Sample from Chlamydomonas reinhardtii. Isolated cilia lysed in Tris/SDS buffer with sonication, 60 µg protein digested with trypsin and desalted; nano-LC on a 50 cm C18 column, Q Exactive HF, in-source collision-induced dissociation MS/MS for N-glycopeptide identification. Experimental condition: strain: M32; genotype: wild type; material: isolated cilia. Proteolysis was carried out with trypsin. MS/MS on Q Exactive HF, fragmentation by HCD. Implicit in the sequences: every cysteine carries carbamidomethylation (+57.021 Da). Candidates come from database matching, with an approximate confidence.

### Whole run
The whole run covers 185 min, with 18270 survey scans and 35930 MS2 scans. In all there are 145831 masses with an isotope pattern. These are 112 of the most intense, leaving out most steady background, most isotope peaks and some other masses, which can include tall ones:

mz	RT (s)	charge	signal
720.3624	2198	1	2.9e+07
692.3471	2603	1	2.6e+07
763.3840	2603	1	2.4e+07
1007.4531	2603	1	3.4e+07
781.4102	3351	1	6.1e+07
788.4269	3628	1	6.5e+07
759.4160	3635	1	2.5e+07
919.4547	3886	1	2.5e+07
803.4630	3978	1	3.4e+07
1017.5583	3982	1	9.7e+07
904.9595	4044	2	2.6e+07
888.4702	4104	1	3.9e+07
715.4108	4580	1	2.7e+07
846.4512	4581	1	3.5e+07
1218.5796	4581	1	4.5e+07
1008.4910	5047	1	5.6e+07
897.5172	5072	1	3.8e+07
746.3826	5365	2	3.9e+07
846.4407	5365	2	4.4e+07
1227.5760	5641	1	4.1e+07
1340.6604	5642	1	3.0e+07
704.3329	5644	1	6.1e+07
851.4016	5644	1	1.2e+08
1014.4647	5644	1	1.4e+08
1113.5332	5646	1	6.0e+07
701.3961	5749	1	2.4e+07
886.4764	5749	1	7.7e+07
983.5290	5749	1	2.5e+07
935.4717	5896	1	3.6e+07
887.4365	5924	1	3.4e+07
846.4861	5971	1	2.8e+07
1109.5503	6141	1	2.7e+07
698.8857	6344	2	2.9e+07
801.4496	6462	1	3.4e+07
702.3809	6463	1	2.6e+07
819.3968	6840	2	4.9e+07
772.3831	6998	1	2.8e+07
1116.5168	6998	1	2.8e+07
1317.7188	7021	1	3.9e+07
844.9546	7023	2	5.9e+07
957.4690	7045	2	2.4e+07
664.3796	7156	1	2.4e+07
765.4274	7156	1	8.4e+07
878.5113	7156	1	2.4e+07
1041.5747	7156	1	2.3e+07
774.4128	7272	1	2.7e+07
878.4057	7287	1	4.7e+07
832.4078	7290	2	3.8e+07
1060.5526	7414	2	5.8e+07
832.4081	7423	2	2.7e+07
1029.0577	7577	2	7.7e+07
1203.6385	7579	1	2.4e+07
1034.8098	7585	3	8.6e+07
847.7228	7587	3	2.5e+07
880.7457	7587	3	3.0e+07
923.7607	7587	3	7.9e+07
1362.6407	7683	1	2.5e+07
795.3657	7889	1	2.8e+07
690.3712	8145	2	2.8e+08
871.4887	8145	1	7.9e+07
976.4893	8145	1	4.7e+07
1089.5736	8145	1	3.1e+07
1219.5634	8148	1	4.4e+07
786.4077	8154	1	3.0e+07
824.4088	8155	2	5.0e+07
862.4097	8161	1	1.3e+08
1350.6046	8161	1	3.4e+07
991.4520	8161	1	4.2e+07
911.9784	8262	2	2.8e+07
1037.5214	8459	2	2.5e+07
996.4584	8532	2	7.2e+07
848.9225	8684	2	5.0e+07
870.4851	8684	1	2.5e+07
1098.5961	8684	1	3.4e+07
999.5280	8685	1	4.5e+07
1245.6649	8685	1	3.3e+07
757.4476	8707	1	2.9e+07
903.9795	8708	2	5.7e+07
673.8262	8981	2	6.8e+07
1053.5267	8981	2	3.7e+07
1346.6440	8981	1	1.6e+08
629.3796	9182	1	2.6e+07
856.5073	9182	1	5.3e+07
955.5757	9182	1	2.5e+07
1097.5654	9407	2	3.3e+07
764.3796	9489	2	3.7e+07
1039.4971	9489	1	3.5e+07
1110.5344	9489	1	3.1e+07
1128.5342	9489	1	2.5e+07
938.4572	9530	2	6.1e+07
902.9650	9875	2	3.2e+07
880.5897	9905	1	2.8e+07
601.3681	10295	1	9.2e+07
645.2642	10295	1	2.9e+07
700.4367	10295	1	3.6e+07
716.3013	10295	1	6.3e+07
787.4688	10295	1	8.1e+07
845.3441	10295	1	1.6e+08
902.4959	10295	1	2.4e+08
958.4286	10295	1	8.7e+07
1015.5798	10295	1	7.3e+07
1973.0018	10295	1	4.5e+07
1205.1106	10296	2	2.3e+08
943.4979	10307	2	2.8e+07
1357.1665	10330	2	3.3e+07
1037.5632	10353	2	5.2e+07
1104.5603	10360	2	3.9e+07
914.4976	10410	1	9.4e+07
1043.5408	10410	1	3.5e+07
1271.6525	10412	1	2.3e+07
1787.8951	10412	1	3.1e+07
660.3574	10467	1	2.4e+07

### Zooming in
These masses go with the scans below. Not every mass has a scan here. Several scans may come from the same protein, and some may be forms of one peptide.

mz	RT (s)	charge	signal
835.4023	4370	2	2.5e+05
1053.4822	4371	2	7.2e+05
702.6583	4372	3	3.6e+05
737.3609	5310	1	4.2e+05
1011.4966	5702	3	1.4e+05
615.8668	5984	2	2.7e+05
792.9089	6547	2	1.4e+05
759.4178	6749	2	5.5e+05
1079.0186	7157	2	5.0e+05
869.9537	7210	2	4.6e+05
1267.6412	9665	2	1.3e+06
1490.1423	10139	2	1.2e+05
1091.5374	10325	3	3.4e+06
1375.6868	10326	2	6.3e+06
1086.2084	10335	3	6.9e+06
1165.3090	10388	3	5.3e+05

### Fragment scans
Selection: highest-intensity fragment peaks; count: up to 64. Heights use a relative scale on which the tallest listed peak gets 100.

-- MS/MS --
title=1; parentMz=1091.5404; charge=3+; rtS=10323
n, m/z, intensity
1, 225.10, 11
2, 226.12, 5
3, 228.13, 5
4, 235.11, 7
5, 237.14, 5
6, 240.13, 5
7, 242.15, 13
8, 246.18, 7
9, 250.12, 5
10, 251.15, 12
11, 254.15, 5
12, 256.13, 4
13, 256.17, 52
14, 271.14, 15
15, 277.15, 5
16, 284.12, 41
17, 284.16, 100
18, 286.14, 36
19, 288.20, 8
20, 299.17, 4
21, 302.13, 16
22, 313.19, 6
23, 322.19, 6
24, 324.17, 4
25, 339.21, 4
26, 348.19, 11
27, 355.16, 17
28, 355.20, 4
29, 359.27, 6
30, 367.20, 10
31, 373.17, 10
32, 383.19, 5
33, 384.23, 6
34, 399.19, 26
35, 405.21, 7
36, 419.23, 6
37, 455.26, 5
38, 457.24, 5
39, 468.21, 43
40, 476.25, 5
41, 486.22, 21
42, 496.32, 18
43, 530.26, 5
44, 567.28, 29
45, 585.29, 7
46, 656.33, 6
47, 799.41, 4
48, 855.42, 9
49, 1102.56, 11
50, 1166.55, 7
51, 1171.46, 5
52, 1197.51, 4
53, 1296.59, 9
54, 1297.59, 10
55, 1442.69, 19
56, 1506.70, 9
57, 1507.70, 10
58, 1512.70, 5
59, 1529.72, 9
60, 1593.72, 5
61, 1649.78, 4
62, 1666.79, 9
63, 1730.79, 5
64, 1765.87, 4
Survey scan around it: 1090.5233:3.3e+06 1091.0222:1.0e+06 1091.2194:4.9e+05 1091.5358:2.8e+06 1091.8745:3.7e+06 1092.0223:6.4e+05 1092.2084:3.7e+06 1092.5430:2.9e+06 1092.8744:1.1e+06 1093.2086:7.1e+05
Fragment ions: 246.18 y2; 359.27 y3; 496.32 y4; 1166.55 y10; 1506.70 y13; 1593.72 y14; 1730.79 y15; 284.16 b3; 399.19 b4; 486.22 b5; 585.29 b6; 656.33 b7; 855.42 b9; 1102.56 y10-64; 1442.69 y13-64; 1529.72 y14-64; 1666.79 y15-64; 468.21 b5-18; 567.28 b6-18; 256.17 a3; 225.10 internal-HS; 226.12 internal-PQ; 228.13 internal-QV; 235.11 internal-AY; 237.14 internal-VH; 242.15 internal-LQ; 251.15 internal-HL; 271.14 internal-AQA; 277.15 internal-YL; 284.12 internal-VDS-18; 286.14 internal-AVD; 299.17 internal-VAQ; 302.13 internal-VDS; 313.19 internal-QAL; 324.17 internal-VHS; 348.19 internal-LAY; 373.17 internal-AVDS; 384.23 internal-AQAL; 405.21 internal-YLQ; 419.23 internal-ALAY; 476.25 internal-AYLQ; 1507.70 y13+i
Call: (ac)-AAVDSVAQALAYLQVHSPQDGTSM(ox)YDHLVK
Probability correct: 90%
From: Flagellar radial spoke protein 4 (RSP4, Q01656)

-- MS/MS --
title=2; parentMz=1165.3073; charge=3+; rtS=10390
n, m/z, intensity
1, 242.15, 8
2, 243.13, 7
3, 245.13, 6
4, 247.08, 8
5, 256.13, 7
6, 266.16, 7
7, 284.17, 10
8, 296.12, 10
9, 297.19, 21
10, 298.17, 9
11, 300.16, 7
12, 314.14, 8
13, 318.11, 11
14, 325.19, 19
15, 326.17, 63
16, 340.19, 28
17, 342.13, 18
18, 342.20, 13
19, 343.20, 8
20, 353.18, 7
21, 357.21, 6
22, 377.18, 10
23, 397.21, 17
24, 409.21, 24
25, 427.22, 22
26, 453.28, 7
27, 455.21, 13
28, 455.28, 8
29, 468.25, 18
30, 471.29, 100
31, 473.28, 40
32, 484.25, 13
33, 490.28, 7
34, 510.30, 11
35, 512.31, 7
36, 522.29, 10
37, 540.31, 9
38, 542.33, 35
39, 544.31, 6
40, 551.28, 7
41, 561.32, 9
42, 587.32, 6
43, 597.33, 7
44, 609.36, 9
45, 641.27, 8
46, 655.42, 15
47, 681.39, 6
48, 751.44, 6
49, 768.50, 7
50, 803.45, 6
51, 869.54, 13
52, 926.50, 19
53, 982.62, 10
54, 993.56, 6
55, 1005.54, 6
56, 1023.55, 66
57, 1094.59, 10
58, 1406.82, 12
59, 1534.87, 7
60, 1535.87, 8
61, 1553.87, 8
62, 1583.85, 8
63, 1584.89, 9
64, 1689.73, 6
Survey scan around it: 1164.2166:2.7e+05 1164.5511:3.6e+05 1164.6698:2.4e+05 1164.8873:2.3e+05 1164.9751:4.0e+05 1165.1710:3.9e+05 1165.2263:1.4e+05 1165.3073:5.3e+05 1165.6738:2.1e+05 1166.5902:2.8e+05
Fragment ions: 473.28 y5; 544.31 y6; 926.50 y10; 1023.55 y11; 1094.59 y12; 1583.85 y17; 377.18 b3; 587.32 b5; 1005.54 y11-18
Call: TQFPLDTLPLDALVAALEPHALAAPPPSTAPGTAK with an M+2 precursor
Probability correct: 60%
From: Translin-associated factor X-interacting protein 1 N-terminal domain-containing protein (CHLRE_14g627650v5, A0A2K3CYI2), if the peptide is right

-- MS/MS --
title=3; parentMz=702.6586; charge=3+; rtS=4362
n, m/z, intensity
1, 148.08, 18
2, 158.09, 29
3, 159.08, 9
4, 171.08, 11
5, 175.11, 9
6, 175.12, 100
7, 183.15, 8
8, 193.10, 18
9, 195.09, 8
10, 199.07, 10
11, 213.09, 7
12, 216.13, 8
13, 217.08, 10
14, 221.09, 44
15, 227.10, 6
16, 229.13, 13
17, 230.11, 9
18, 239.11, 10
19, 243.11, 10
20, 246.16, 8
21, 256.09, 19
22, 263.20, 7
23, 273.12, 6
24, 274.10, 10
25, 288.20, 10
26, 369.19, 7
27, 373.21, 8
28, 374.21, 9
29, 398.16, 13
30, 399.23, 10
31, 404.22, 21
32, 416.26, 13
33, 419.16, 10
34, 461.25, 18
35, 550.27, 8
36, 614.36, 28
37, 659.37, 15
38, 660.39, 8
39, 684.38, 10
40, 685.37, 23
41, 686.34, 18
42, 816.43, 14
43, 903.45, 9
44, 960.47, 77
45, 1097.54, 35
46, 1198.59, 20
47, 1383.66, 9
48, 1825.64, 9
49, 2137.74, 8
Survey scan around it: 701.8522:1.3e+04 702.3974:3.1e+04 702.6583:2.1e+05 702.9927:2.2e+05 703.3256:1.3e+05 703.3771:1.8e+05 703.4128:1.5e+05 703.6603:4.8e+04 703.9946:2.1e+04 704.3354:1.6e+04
Fragment ions: 175.12 y1; 246.16 y2; 404.22 y4; 614.36 y6; 816.43 y8; 903.45 y9; 960.47 y10; 1097.54 y11; 1198.59 y12; 1383.66 y14; 221.09 b2; 158.09 y1-17; 229.13 y2-17; 419.16 b4-18; 193.10 a2; 159.08 internal-GT; 195.09 internal-HG; 199.07 internal-TD-18; 217.08 internal-TD; 230.11 internal-TQ; 239.11 internal-TH; 243.11 internal-QN; 256.09 internal-GTD-18; 274.10 internal-GTD
Call: YGTDGTQNATHGSDSPISAAR
Probability correct: 99%
From: Nucleoside diphosphate kinase 6 (CHLRE_16g654300v5, Q69B19)

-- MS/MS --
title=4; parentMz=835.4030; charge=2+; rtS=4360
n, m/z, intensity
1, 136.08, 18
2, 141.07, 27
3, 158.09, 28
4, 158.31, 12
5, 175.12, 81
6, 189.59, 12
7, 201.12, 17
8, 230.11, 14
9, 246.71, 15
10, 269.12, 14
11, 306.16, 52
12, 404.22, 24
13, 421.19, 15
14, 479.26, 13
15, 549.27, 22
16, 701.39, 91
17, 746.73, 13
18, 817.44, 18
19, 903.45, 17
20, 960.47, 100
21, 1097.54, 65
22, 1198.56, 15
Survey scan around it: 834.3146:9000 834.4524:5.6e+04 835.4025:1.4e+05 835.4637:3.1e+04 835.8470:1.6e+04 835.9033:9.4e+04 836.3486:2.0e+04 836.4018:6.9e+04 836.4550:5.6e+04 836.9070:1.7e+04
Compared with scan 3, this peptide measures about 436.16 Da lighter. The two peak together, so the shorter may have broken off the longer in the ion source. The peaks in common include that scan's y1, y4, y9, y10, y11 and y12.
Fragment ions: 175.12 y1; 404.22 y4; 701.39 y7; 903.45 y9; 960.47 y10; 1097.54 y11; 549.27 y11(2+); 1198.56 y12; 158.09 y1-17; 141.07 b2-18; 269.12 b3-18; 201.12 internal-IS; 230.11 internal-TQ
Call: GTQNATHGSDSPISAAR
Probability correct: 90%
From: Nucleoside diphosphate kinase 6 (CHLRE_16g654300v5, Q69B19)

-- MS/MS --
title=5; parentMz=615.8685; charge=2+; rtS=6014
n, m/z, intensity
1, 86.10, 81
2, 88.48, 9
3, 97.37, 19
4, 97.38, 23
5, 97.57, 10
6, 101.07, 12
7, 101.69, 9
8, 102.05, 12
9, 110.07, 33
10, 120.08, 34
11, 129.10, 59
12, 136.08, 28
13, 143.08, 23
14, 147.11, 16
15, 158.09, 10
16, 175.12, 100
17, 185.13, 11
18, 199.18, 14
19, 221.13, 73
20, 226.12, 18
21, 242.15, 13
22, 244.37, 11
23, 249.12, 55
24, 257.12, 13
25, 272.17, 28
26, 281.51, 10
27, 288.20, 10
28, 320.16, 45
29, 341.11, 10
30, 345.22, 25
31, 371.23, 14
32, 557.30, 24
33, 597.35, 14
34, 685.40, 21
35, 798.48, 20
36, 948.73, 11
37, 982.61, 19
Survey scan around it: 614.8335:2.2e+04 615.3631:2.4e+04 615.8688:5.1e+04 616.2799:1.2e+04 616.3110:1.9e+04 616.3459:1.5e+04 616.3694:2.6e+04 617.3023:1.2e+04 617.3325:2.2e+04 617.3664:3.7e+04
Fragment ions: 175.12 y1; 345.22 y3; 557.30 y5; 685.40 y6; 798.48 y7; 982.61 y9; 249.12 b2; 320.16 b3; 158.09 y1-17; 221.13 a2; 185.13 internal-AL; 86.10 imm(L/I); 120.08 imm(F)
Call: TFALIKPDAVR
Probability correct: 99%
From: Nucleoside diphosphate kinase 6 (CHLRE_16g654300v5, Q69B19)

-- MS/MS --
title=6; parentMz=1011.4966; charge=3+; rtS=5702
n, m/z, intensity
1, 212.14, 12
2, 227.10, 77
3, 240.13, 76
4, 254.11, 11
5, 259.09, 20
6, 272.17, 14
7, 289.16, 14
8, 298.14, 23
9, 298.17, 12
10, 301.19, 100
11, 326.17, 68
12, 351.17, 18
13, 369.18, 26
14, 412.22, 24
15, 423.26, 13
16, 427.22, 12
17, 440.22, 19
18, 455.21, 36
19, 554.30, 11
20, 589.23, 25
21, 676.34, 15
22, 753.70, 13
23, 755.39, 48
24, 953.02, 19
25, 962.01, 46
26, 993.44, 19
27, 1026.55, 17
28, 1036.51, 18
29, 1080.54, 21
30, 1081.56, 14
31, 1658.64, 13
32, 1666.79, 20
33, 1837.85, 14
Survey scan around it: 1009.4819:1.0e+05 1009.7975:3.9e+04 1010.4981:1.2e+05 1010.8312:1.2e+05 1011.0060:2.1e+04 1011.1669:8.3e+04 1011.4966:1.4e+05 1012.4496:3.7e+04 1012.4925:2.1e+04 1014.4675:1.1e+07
Fragment ions: 301.19 y3; 755.39 y7; 1080.54 y10; 369.18 b4; 440.22 b5; 412.22 y4-18; 1666.79 y17-17; 254.11 b3-18; 351.17 b4-18; 240.13 internal-AAP; 298.14 internal-APE; 326.17 internal-PEV; 455.21 internal-PVEE
Call: EAAPAAPAPERVEGEAASSSAPEVPVEEPGK with an M+3 precursor
Probability correct: 60%
From: Flagellar radial spoke protein 4 (RSP4, Q01656), if the peptide is right

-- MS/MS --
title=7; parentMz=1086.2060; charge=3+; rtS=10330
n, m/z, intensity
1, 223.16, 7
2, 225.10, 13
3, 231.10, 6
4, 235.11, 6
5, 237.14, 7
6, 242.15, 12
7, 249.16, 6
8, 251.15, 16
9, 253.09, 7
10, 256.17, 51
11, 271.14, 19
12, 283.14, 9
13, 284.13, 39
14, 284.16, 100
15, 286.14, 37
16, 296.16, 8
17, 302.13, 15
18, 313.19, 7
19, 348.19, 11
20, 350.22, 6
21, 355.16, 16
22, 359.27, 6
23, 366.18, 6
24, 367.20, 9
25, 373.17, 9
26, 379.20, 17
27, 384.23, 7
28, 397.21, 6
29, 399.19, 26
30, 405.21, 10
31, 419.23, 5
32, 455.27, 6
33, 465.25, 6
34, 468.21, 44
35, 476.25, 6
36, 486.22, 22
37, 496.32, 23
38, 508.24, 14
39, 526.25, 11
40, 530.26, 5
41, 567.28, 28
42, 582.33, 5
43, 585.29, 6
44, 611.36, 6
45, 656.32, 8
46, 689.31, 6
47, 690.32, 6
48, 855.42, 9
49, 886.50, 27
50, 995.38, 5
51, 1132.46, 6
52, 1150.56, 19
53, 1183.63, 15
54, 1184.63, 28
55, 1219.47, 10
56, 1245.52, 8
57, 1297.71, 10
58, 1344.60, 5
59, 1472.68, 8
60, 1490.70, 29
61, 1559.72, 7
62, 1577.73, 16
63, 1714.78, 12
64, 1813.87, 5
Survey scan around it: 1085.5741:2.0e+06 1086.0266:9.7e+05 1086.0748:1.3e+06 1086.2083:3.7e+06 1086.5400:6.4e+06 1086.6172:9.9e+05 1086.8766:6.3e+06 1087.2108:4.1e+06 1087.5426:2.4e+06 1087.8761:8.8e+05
Relative to scan 1, this peptide measures about 16.00 Da lighter. Recurring here: scan 1's b3, b4, b5, b6, b7, b9, y3 and y4. Shifted by that mass: scan 1's y10 to 1150.56, y13 to 1490.70, y14 to 1577.73, y15 to 1714.78.
Fragment ions: 359.27 y3; 496.32 y4; 611.36 y5; 1150.56 y10; 1490.70 y13; 1577.73 y14; 1714.78 y15; 1813.87 y16; 284.16 b3; 399.19 b4; 486.22 b5; 585.29 b6; 656.32 b7; 855.42 b9; 379.20 y6-17(2+); 1472.68 y13-18; 1559.72 y14-18; 468.21 b5-18; 567.28 b6-18; 256.17 a3; 223.16 internal-HL-28; 225.10 internal-HS; 235.11 internal-AY; 237.14 internal-VH; 242.15 internal-LQ; 251.15 internal-HL; 253.09 internal-DH; 271.14 internal-AQA; 284.13 internal-VDS-18; 286.14 internal-AVD; 302.13 internal-VDS; 313.19 internal-QAL; 348.19 internal-LAY; 350.22 internal-HLV; 366.18 internal-DHL; 373.17 internal-AVDS; 384.23 internal-AQAL; 405.21 internal-YLQ; 419.23 internal-ALAY; 465.25 internal-DHLV; 476.25 internal-AYLQ
Call: (ac)-AAVDSVAQALAYLQVHSPQDGTSMYDHLVK
Probability correct: 90%
From: Flagellar radial spoke protein 4 (RSP4, Q01656)

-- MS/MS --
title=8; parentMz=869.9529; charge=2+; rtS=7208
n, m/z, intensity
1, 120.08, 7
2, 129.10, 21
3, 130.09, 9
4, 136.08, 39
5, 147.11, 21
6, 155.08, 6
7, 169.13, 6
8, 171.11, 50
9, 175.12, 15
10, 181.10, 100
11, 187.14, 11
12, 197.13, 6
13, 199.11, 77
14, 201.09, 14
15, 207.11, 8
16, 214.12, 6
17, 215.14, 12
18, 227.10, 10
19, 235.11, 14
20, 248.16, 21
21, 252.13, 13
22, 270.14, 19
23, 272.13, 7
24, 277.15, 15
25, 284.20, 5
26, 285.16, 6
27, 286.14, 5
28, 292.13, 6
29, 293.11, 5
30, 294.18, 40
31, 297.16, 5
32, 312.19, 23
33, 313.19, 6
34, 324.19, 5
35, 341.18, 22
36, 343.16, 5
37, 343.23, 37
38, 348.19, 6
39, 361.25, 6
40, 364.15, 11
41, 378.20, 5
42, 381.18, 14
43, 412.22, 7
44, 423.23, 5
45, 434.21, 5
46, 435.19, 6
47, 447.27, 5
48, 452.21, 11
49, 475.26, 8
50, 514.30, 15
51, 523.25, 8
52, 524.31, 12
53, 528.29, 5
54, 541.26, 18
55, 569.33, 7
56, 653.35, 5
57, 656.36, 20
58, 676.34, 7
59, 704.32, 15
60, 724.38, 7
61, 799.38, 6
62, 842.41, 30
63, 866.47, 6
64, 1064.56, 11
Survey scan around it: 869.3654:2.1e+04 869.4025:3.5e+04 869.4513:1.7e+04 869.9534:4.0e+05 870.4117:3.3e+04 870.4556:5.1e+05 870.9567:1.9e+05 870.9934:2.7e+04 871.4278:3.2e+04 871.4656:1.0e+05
Fragment ions: 147.11 y1; 248.16 y2; 361.25 y3; 524.31 y4; 653.35 y5; 724.38 y6; 866.47 y8; 1064.56 y10; 199.11 b2; 312.19 b3; 475.26 b4; 129.10 y1-18; 130.09 y1-17; 343.23 y3-18; 181.10 b2-18; 294.18 b3-18; 528.29 b5-18; 171.11 a2; 284.20 a3; 187.14 internal-TI-28; 197.13 internal-TI-18; 201.09 internal-AE; 207.11 internal-YA-28; 214.12 internal-AAA; 215.14 internal-TI; 227.10 internal-EP; 235.11 internal-YA; 252.13 internal-PTA-18; 270.14 internal-PTA; 272.13 internal-AAE; 277.15 internal-IY; 293.11 internal-EY; 341.18 internal-PTAA; 343.16 internal-AAAE; 348.19 internal-IYA; 364.15 internal-YAE; 378.20 internal-TIY; 412.22 internal-PTAAA; 435.19 internal-AAEY; 541.26 internal-PTAAAE; 136.08 imm(Y)
Call: PTIYAEPTAAAEYITK
Probability correct: 99%
From: Nucleoside diphosphate kinase 6 (CHLRE_16g654300v5, Q69B19)

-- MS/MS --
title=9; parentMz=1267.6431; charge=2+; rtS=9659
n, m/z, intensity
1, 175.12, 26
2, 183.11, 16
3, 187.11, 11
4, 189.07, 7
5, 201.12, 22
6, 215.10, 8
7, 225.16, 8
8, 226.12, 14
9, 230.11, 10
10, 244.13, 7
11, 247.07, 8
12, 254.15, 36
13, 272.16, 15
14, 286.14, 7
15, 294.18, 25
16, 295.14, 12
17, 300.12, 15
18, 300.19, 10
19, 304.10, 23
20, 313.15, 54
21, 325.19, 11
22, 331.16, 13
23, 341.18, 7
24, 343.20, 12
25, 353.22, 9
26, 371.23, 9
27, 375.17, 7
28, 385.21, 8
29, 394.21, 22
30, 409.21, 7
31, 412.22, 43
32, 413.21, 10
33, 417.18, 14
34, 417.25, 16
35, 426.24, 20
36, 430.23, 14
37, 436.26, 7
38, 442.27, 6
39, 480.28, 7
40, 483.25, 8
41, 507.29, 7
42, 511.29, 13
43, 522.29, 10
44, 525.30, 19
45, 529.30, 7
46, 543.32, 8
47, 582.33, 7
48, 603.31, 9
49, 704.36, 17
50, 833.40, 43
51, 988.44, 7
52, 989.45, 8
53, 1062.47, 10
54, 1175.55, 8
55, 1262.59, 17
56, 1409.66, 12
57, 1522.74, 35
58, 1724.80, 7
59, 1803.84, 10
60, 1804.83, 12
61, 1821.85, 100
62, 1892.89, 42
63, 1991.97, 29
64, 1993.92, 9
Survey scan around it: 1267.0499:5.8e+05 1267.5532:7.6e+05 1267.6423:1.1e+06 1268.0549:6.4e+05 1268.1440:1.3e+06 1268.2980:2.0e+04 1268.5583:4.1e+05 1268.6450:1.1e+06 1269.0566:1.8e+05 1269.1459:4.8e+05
Fragment ions: 175.12 y1; 417.25 y3; 603.31 y5; 704.36 y6; 833.40 y7; 1062.47 y9; 1175.55 y10; 1262.59 y11; 1409.66 y12; 1522.74 y13; 1724.80 y15; 1821.85 y16; 1892.89 y17; 1991.97 y18; 201.12 b2; 272.16 b3; 343.20 b4; 543.32 b6; 1803.84 y16-18; 1804.83 y16-17; 183.11 b2-18; 254.15 b3-18; 325.19 b4-18; 426.24 b5-18; 525.30 b6-18; 226.12 internal-AAT-18; 230.11 internal-SAA; 244.13 internal-AAT; 300.12 internal-PSD; 300.19 internal-TVV; 331.16 internal-SAAT; 371.23 internal-ATVV
Call: ISAATVVAPSDLFSLNDETGELER
Probability correct: 99%
From: Flagellar radial spoke protein 4 (RSP4, Q01656)
Looks chimeric with: IGMDVASSEFYTEDGMYDLDFK (2+), giving 294.18 y2; 409.21 y3; 417.18 b4; 522.29 y4; 988.44 y8

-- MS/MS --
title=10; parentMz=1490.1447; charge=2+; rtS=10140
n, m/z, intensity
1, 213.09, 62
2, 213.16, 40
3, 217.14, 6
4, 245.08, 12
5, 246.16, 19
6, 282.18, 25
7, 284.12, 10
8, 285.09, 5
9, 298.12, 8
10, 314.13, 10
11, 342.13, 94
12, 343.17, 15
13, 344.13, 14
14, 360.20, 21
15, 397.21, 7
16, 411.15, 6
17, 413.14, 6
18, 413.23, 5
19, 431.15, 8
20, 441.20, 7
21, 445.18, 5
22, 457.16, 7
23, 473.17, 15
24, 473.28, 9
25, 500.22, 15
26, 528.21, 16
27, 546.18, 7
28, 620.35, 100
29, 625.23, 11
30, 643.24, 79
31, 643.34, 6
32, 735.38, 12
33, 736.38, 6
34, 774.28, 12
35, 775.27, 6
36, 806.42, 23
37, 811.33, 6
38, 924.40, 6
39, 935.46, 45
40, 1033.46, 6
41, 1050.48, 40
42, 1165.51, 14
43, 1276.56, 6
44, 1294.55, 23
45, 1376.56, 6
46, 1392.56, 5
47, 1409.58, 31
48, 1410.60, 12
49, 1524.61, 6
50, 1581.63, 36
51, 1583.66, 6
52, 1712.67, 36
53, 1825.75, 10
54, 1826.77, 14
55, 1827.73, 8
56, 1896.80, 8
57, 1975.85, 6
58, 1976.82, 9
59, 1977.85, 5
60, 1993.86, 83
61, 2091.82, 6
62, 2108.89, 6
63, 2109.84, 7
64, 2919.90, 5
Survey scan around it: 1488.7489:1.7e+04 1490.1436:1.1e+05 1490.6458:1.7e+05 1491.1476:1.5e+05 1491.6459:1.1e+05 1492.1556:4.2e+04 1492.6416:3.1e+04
Fragment ions: 246.16 y2; 360.20 y3; 473.28 y4; 620.35 y5; 735.38 y6; 806.42 y7; 935.46 y8; 1050.48 y9; 1165.51 y10; 1294.55 y11; 1409.58 y12; 1524.61 y13; 1581.63 y14; 1712.67 y15; 1825.75 y16; 1896.80 y17; 1993.86 y18; 2108.89 y19; 213.16 b2; 343.17 y3-17; 1033.46 y9-17; 1276.56 y11-18; 1392.56 y12-17; 1975.85 y18-18; 1976.82 y18-17; 2091.82 y19-17; 213.09 internal-PD; 245.08 internal-DE; 282.18 internal-PAL; 284.12 internal-DPA; 342.13 internal-PDE; 344.13 internal-MPD; 397.21 internal-DPAL; 413.14 internal-DEW-18; 431.15 internal-DEW; 473.17 internal-MPDE; 528.21 internal-PDEW; 546.18 internal-DEWD; 643.24 internal-PDEWD; 1826.77 y16+i
Call: VLMPDEWDPALMGDDEDDEADFINAR
Probability correct: 99%
From: Nucleoside diphosphate kinase 6 (CHLRE_16g654300v5, Q69B19)

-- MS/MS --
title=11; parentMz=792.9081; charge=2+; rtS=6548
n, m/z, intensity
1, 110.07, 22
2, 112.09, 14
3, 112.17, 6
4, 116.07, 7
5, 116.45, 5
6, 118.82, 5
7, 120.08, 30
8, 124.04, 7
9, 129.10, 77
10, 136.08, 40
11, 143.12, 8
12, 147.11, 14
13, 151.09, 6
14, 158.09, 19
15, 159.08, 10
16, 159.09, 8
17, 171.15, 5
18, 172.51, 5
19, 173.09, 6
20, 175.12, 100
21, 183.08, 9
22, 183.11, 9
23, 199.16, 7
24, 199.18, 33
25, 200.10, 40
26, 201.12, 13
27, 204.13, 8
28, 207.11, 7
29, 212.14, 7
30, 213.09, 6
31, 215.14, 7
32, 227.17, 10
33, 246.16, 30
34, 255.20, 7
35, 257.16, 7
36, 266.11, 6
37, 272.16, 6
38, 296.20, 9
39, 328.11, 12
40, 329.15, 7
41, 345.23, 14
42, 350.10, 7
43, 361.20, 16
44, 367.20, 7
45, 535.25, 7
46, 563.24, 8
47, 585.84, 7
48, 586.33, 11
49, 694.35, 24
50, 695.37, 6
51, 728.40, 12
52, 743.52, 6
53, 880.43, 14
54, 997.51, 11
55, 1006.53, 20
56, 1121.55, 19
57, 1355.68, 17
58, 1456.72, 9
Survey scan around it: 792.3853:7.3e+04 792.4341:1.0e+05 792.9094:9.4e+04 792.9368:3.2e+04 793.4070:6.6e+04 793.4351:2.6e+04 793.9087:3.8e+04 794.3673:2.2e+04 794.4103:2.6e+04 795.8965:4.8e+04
Fragment ions: 175.12 y1; 246.16 y2; 694.35 y6; 1006.53 y9; 1121.55 y10; 1355.68 y12; 1456.72 y13; 158.09 y1-17; 212.14 b2-18; 272.16 internal-VAT; 329.15 internal-DNV; 112.09 imm(R-17); 120.08 imm(F); 136.08 imm(Y)
Call: KTAYDNVVATFEAR
Probability correct: 99%
From: Intraflagellar transport protein 81 (IFT81, Q68RJ5)

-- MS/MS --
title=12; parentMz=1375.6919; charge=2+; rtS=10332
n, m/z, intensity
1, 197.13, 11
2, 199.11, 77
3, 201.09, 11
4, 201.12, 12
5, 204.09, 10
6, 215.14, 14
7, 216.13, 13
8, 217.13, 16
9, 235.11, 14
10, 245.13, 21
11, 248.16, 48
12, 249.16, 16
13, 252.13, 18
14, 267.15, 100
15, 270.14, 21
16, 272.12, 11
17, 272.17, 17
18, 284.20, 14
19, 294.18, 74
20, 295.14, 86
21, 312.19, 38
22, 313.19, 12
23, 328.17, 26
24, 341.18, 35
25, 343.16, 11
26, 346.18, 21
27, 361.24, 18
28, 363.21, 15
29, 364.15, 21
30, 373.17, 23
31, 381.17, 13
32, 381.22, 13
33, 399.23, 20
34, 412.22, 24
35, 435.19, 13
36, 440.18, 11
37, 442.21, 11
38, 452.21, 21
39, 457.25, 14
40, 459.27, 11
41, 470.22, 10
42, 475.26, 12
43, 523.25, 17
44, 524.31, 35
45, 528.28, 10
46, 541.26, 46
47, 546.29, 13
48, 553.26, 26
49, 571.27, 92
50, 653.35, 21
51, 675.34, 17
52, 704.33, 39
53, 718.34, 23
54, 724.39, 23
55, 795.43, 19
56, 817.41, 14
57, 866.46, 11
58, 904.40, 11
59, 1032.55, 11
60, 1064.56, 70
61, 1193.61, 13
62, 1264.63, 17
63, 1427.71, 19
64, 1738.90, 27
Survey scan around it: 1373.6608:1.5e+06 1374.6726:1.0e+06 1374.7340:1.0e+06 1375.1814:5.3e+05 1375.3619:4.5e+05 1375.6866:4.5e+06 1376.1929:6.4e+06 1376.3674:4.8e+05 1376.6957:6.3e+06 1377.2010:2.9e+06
Against scan 8, the neutral mass is about 1011.48 Da heavier. The peaks in common include scan 8's y2, y3, y4, y5, y6, y8 and y10.
Fragment ions: 248.16 y2; 361.24 y3; 524.31 y4; 653.35 y5; 724.39 y6; 795.43 y7; 866.46 y8; 1064.56 y10; 1193.61 y11; 1264.63 y12; 1427.71 y13; 1738.90 y16; 295.14 b2; 442.21 b3; 267.15 a2; 252.13 internal-PTA-18; 270.14 internal-PTA; 272.12 internal-AAE; 294.18 internal-PTL-18; 312.19 internal-PTL; 328.17 internal-FPT-18; 341.18 internal-PTAA; 343.16 internal-AAAE; 346.18 internal-FPT; 364.15 internal-YAE; 373.17 internal-LSGD; 399.23 internal-PTLS; 412.22 internal-PTAAA; 435.19 internal-AAEY; 475.26 internal-PTIY; 541.26 internal-PTAAAE; 546.29 internal-PTIYA; 571.27 internal-PTLSGD; 675.34 internal-PTIYAE
Call: FFFPTLSGDPTIYAEPTAAAEYITK
Probability correct: 99%
From: Nucleoside diphosphate kinase 6 (CHLRE_16g654300v5, Q69B19)

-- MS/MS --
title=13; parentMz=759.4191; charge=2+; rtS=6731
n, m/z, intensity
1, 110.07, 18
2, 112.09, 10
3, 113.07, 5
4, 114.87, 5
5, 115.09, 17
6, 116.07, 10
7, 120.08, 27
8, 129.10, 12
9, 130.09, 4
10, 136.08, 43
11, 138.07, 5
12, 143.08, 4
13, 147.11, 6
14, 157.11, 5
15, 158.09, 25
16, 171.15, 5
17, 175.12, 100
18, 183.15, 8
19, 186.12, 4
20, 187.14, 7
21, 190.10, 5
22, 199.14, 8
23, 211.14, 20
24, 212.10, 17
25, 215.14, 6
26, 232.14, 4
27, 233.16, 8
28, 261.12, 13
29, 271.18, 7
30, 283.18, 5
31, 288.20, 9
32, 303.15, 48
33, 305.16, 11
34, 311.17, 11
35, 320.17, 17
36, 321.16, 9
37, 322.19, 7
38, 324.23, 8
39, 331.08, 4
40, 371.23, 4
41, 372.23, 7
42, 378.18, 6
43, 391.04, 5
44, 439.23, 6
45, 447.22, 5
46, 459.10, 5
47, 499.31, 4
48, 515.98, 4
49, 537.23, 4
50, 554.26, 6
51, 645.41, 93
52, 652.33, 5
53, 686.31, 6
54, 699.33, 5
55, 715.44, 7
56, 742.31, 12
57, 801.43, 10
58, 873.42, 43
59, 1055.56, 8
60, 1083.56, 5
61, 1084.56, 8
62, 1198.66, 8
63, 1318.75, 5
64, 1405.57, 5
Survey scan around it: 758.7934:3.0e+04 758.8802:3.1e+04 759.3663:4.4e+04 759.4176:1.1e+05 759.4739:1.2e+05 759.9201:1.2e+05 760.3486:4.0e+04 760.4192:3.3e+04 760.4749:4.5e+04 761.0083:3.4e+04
Fragment ions: 175.12 y1; 322.19 y2; 645.41 y5; 1198.66 y10; 320.17 b2; 873.42 b7; 1083.56 b9; 157.11 y1-18; 158.09 y1-17; 305.16 y2-17; 303.15 b2-17; 1055.56 a9; 183.15 internal-PL-28; 211.14 internal-PL; 212.10 internal-PN; 311.17 internal-PNV; 324.23 internal-PLL; 439.23 internal-PNVQ; 554.26 internal-PNVQD; 112.09 imm(R-17); 120.08 imm(F); 136.08 imm(Y)
Call: YRPNVQDPLLFR
Probability correct: 90%
From: Intraflagellar transport protein 81 (IFT81, Q68RJ5)

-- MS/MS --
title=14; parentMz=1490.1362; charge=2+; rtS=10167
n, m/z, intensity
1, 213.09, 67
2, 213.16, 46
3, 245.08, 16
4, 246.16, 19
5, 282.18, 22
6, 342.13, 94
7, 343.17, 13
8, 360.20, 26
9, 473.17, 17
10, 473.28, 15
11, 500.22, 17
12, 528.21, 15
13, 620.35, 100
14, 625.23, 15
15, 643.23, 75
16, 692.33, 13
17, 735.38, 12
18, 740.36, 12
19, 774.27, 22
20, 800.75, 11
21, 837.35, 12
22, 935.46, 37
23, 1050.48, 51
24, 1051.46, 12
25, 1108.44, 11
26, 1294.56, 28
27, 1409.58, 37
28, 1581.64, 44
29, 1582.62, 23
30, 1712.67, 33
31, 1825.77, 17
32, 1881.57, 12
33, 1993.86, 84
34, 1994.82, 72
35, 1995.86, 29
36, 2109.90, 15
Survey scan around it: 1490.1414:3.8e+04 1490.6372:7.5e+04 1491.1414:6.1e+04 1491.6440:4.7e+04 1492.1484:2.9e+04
Same precursor as scan 10 and at about the same time. The peaks in common include scan 10's y8, y9, y11, y12, y14, y15, y16 and y18.
Fragment ions: 246.16 y2; 360.20 y3; 473.28 y4; 620.35 y5; 735.38 y6; 935.46 y8; 1050.48 y9; 1294.56 y11; 1409.58 y12; 1581.64 y14; 1712.67 y15; 1825.77 y16; 1993.86 y18; 213.16 b2; 343.17 y3-17; 213.09 internal-PD; 245.08 internal-DE; 282.18 internal-PAL; 342.13 internal-PDE; 473.17 internal-MPDE; 528.21 internal-PDEW; 643.23 internal-PDEWD
Call: VLMPDEWDPALMGDDEDDEADFINAR
Probability correct: 99%
From: Nucleoside diphosphate kinase 6 (CHLRE_16g654300v5, Q69B19)

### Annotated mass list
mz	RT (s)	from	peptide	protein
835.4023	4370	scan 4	GTQNATHGSDSPISAAR	Nucleoside diphosphate kinase 6 (Q69B19)
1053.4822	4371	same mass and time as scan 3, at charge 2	YGTDGTQNATHGSDSPISAAR	Nucleoside diphosphate kinase 6 (Q69B19)
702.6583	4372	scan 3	YGTDGTQNATHGSDSPISAAR	Nucleoside diphosphate kinase 6 (Q69B19)
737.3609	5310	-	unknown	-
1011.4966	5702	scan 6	EAAPAAPAPERVEGEAASSSAPEVPVEEPGK with an M+3 precursor (uncertain)	RSP4, if the peptide is right
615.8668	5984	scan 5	TFALIKPDAVR	Nucleoside diphosphate kinase 6 (Q69B19)
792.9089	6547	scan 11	KTAYDNVVATFEAR	IFT81
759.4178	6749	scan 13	YRPNVQDPLLFR	IFT81
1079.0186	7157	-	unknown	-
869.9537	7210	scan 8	PTIYAEPTAAAEYITK	Nucleoside diphosphate kinase 6 (Q69B19)
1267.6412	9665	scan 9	ISAATVVAPSDLFSLNDETGELER	RSP4
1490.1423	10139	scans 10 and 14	VLMPDEWDPALMGDDEDDEADFINAR	Nucleoside diphosphate kinase 6 (Q69B19)
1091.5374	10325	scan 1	(ac)-AAVDSVAQALAYLQVHSPQDGTSM(ox)YDHLVK	RSP4
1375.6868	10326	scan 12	FFFPTLSGDPTIYAEPTAAAEYITK	Nucleoside diphosphate kinase 6 (Q69B19)
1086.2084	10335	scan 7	(ac)-AAVDSVAQALAYLQVHSPQDGTSMYDHLVK	RSP4
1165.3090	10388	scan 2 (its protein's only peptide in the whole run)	TQFPLDTLPLDALVAALEPHALAAPPPSTAPGTAK with an M+2 precursor (uncertain)	Translin-associated factor X-interacting protein 1 N-terminal domain-containing protein (A0A2K3CYI2), if the peptide is right (rests on one peptide)

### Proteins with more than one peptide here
- Scans 1, 7 and 9: 2 peptides of Flagellar radial spoke protein 4 (RSP4, Q01656). These scans cover residues 2-31 and 278-301 of its 465 residues. Scan 6 may belong here too.
- Scans 3, 4, 5, 8, 10, 12 and 14: 6 peptides of Nucleoside diphosphate kinase 6 (CHLRE_16g654300v5, Q69B19). These scans cover residues 7-17, 111-131, 135-159 and 202-227 of its 586 residues.
- Scans 11 and 13: 2 peptides of Intraflagellar transport protein 81 (IFT81, Q68RJ5). These scans cover residues 74-85 and 530-543 of its 683 residues.